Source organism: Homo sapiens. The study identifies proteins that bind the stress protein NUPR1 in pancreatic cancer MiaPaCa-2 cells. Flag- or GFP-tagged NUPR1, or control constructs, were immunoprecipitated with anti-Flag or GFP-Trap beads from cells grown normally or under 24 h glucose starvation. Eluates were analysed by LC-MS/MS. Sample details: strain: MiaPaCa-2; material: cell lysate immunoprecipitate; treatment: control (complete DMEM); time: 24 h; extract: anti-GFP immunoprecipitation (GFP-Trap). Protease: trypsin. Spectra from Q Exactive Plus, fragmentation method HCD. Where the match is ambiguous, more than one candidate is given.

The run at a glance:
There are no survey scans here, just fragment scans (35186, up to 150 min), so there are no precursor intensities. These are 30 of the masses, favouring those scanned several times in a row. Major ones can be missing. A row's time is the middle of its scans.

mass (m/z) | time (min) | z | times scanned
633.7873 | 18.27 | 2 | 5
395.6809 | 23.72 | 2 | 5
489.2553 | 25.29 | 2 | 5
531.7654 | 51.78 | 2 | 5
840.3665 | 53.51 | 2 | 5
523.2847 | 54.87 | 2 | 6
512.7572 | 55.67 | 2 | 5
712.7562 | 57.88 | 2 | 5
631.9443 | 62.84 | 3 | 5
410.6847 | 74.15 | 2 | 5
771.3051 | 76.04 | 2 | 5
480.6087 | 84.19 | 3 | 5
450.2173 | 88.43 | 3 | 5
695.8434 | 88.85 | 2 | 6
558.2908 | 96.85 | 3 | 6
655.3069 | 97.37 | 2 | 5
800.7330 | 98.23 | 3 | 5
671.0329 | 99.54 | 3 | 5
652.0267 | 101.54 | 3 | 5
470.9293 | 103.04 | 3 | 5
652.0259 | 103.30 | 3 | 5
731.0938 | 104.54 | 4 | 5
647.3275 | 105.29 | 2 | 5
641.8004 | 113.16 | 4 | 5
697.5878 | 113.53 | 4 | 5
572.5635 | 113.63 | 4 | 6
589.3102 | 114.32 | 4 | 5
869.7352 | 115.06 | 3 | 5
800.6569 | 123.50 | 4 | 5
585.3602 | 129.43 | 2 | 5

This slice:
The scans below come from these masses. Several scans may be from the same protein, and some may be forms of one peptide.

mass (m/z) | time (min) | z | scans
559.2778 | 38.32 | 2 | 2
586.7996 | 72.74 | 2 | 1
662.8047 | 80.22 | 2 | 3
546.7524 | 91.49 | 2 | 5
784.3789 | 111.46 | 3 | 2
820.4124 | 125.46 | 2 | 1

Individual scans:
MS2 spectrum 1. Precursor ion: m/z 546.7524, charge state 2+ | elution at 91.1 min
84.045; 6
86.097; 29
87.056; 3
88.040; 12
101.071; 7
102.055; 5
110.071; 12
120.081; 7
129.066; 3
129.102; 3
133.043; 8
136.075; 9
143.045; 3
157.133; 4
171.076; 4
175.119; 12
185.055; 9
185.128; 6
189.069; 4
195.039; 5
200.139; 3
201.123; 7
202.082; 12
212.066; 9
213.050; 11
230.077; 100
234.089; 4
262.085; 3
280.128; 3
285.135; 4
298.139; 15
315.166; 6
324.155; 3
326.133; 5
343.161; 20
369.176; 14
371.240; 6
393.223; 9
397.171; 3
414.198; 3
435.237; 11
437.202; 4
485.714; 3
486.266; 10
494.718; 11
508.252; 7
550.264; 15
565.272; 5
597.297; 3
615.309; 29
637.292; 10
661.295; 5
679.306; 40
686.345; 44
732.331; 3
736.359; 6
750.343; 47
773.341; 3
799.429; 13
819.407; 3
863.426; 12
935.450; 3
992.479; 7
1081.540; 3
Peaks accounted for: y1 (175.119), y3 (435.237), y4 (550.264), y5 (679.306), y6 (750.343), y7 (863.426), b2 (230.077), b3 (343.161), b4 (414.198), y3-CH4SO (371.240), y4-CH4SO (486.266), y5-CH4SO (615.309), y5-H2O (661.295), y6-CH4SO (686.345), y6-H2O (732.331), y7-CH4SO (799.429), b2-H2O (212.066), b2-NH3 (213.050), b3-NH3 (326.133), b4-NH3 (397.171), a1 (88.040), a2 (202.082), a3 (315.166), int LA-CO (157.133), int LA (185.128), imm E-H2O (84.045), imm L/I (86.097), imm N (87.056), imm E (102.055)
Putative peptide: DNLAEDIM(ox)R (confident, 99%)
Protein: Vimentin (VIM, P08670)

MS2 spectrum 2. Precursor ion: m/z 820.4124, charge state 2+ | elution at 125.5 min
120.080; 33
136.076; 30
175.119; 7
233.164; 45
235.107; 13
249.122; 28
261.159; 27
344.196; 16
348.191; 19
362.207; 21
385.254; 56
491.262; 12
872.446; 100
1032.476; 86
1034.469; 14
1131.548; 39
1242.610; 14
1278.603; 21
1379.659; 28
Peaks accounted for: y1 (175.119), y3 (385.254), y8 (872.446), y9 (1032.476), y10 (1131.548), y11 (1278.603), y12 (1379.659), b2 (261.159), b3 (362.207), b3-H2O (344.196), b4-H2O (491.262), a2 (233.164), int TF (249.122), int TFV (348.191), imm F (120.080)
Putative peptide: FITFVC(cam)PTSSDPLR (confident, 99%)
Protein: Cap-specific mRNA (nucleoside-2'-O-)-methyltransferase 2 (CMTR2, Q8IYT2)

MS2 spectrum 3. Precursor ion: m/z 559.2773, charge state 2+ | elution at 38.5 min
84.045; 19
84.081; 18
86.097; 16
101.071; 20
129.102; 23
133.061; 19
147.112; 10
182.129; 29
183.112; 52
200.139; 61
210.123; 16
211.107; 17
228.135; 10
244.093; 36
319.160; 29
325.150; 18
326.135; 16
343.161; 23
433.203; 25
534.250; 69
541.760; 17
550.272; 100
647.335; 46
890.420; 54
Peaks accounted for: y1 (147.112), y2 (319.160), y3 (433.203), y4 (534.250), y5 (647.335), y7 (890.420), b2 (228.135), b3 (343.161), y1-H2O (129.102), b2-H2O (210.123), b2-NH3 (211.107), b3-H2O (325.150), b3-NH3 (326.135), a1 (101.071), a2 (200.139), parent-H2O(2+) (550.272), int DQ (244.093), imm Q-NH3 (84.045), imm K-NH3 (84.081), imm L/I (86.097)
Putative peptide: QVDQLTND(cam)K (probable, 90%)
Protein: Vimentin (VIM, P08670)

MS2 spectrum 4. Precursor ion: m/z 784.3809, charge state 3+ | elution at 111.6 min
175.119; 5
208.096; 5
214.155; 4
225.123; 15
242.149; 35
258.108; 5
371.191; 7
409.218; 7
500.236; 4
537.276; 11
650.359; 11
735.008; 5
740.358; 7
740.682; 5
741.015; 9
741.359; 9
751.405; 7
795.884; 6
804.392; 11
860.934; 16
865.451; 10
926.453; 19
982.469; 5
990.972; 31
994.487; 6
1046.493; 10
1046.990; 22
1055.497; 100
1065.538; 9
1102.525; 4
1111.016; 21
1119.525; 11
Peaks accounted for: y1 (175.119), y3 (409.218), y4 (537.276), y5 (650.359), y6 (751.405), y7 (865.451), y8 (994.487), y9 (1065.538), y12(2+) (740.358), y13(2+) (804.392), y14(2+) (860.934), y15(2+) (926.453), y16(2+) (990.972), y17(2+) (1055.497), y18(2+) (1119.525), b2 (242.149), b3 (371.191), b4 (500.236), y13-NH3(2+) (795.884), y16-NH3(2+) (982.469), y17-H2O(2+) (1046.493), y17-NH3(2+) (1046.990), y18-NH3(2+) (1111.016), b2-NH3 (225.123), a2 (214.155), int QE (258.108)
Putative peptide: LQEEMLQREEAENTLQSFR (confident, 99%)
Protein: Vimentin (VIM, P08670)

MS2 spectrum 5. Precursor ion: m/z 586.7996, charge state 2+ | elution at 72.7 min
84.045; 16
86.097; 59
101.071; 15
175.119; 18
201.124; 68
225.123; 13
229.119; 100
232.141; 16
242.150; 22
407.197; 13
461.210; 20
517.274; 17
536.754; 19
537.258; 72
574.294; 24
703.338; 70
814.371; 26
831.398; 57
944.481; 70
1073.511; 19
Peaks accounted for: y1 (175.119), y3 (461.210), y4 (574.294), y5 (703.338), y6 (831.398), y7 (944.481), y8 (1073.511), b2 (229.119), y6-NH3 (814.371), y6-H2O(2+) (407.197), a2 (201.124), int LQ (242.150), imm E-H2O (84.045), imm L/I (86.097), imm Q (101.071)
Putative peptide: VELQELND(cam)R (likely, 65%) or none of these (unlikely, 35%)
Protein: Vimentin (VIM, P08670) (or a close relative), if the peptide is right

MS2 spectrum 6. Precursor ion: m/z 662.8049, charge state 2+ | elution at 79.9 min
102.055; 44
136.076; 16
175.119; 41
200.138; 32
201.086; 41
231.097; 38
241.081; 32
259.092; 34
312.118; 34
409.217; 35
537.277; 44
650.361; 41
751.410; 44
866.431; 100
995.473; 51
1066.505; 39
Against scan 4, this peptide measures about 1026.53 Da lighter. Shared peaks include that scan's y1, y3, y4, y5 and y6.
Peaks accounted for: y1 (175.119), y3 (409.217), y4 (537.277), y5 (650.361), y6 (751.410), y7 (866.431), y8 (995.473), y9 (1066.505), b2 (259.092), b2-H2O (241.081), b3-H2O (312.118), a1 (102.055), a2 (231.097), int EA (201.086)
Putative peptide: EEAEN(deam)TLQSFR (confident, 99%)
Protein: Vimentin (VIM, P08670)

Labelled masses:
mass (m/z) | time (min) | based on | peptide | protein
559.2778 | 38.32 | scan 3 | QVDQLTND(cam)K | VIM
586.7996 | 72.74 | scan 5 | VELQELND(cam)R (uncertain) | VIM (or a close relative), if the peptide is right
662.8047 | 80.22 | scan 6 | EEAEN(deam)TLQSFR | VIM
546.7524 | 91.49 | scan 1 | DNLAEDIM(ox)R | VIM
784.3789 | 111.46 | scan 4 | LQEEMLQREEAENTLQSFR | VIM
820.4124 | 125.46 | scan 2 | FITFVC(cam)PTSSDPLR | CMTR2

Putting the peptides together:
- Scans 1, 3, 4 and 6: 4 peptides of Vimentin (VIM, P08670). These scans cover residues 160-168, 176-184 and 189-207 of its 466 residues. Scan 5 may belong here too.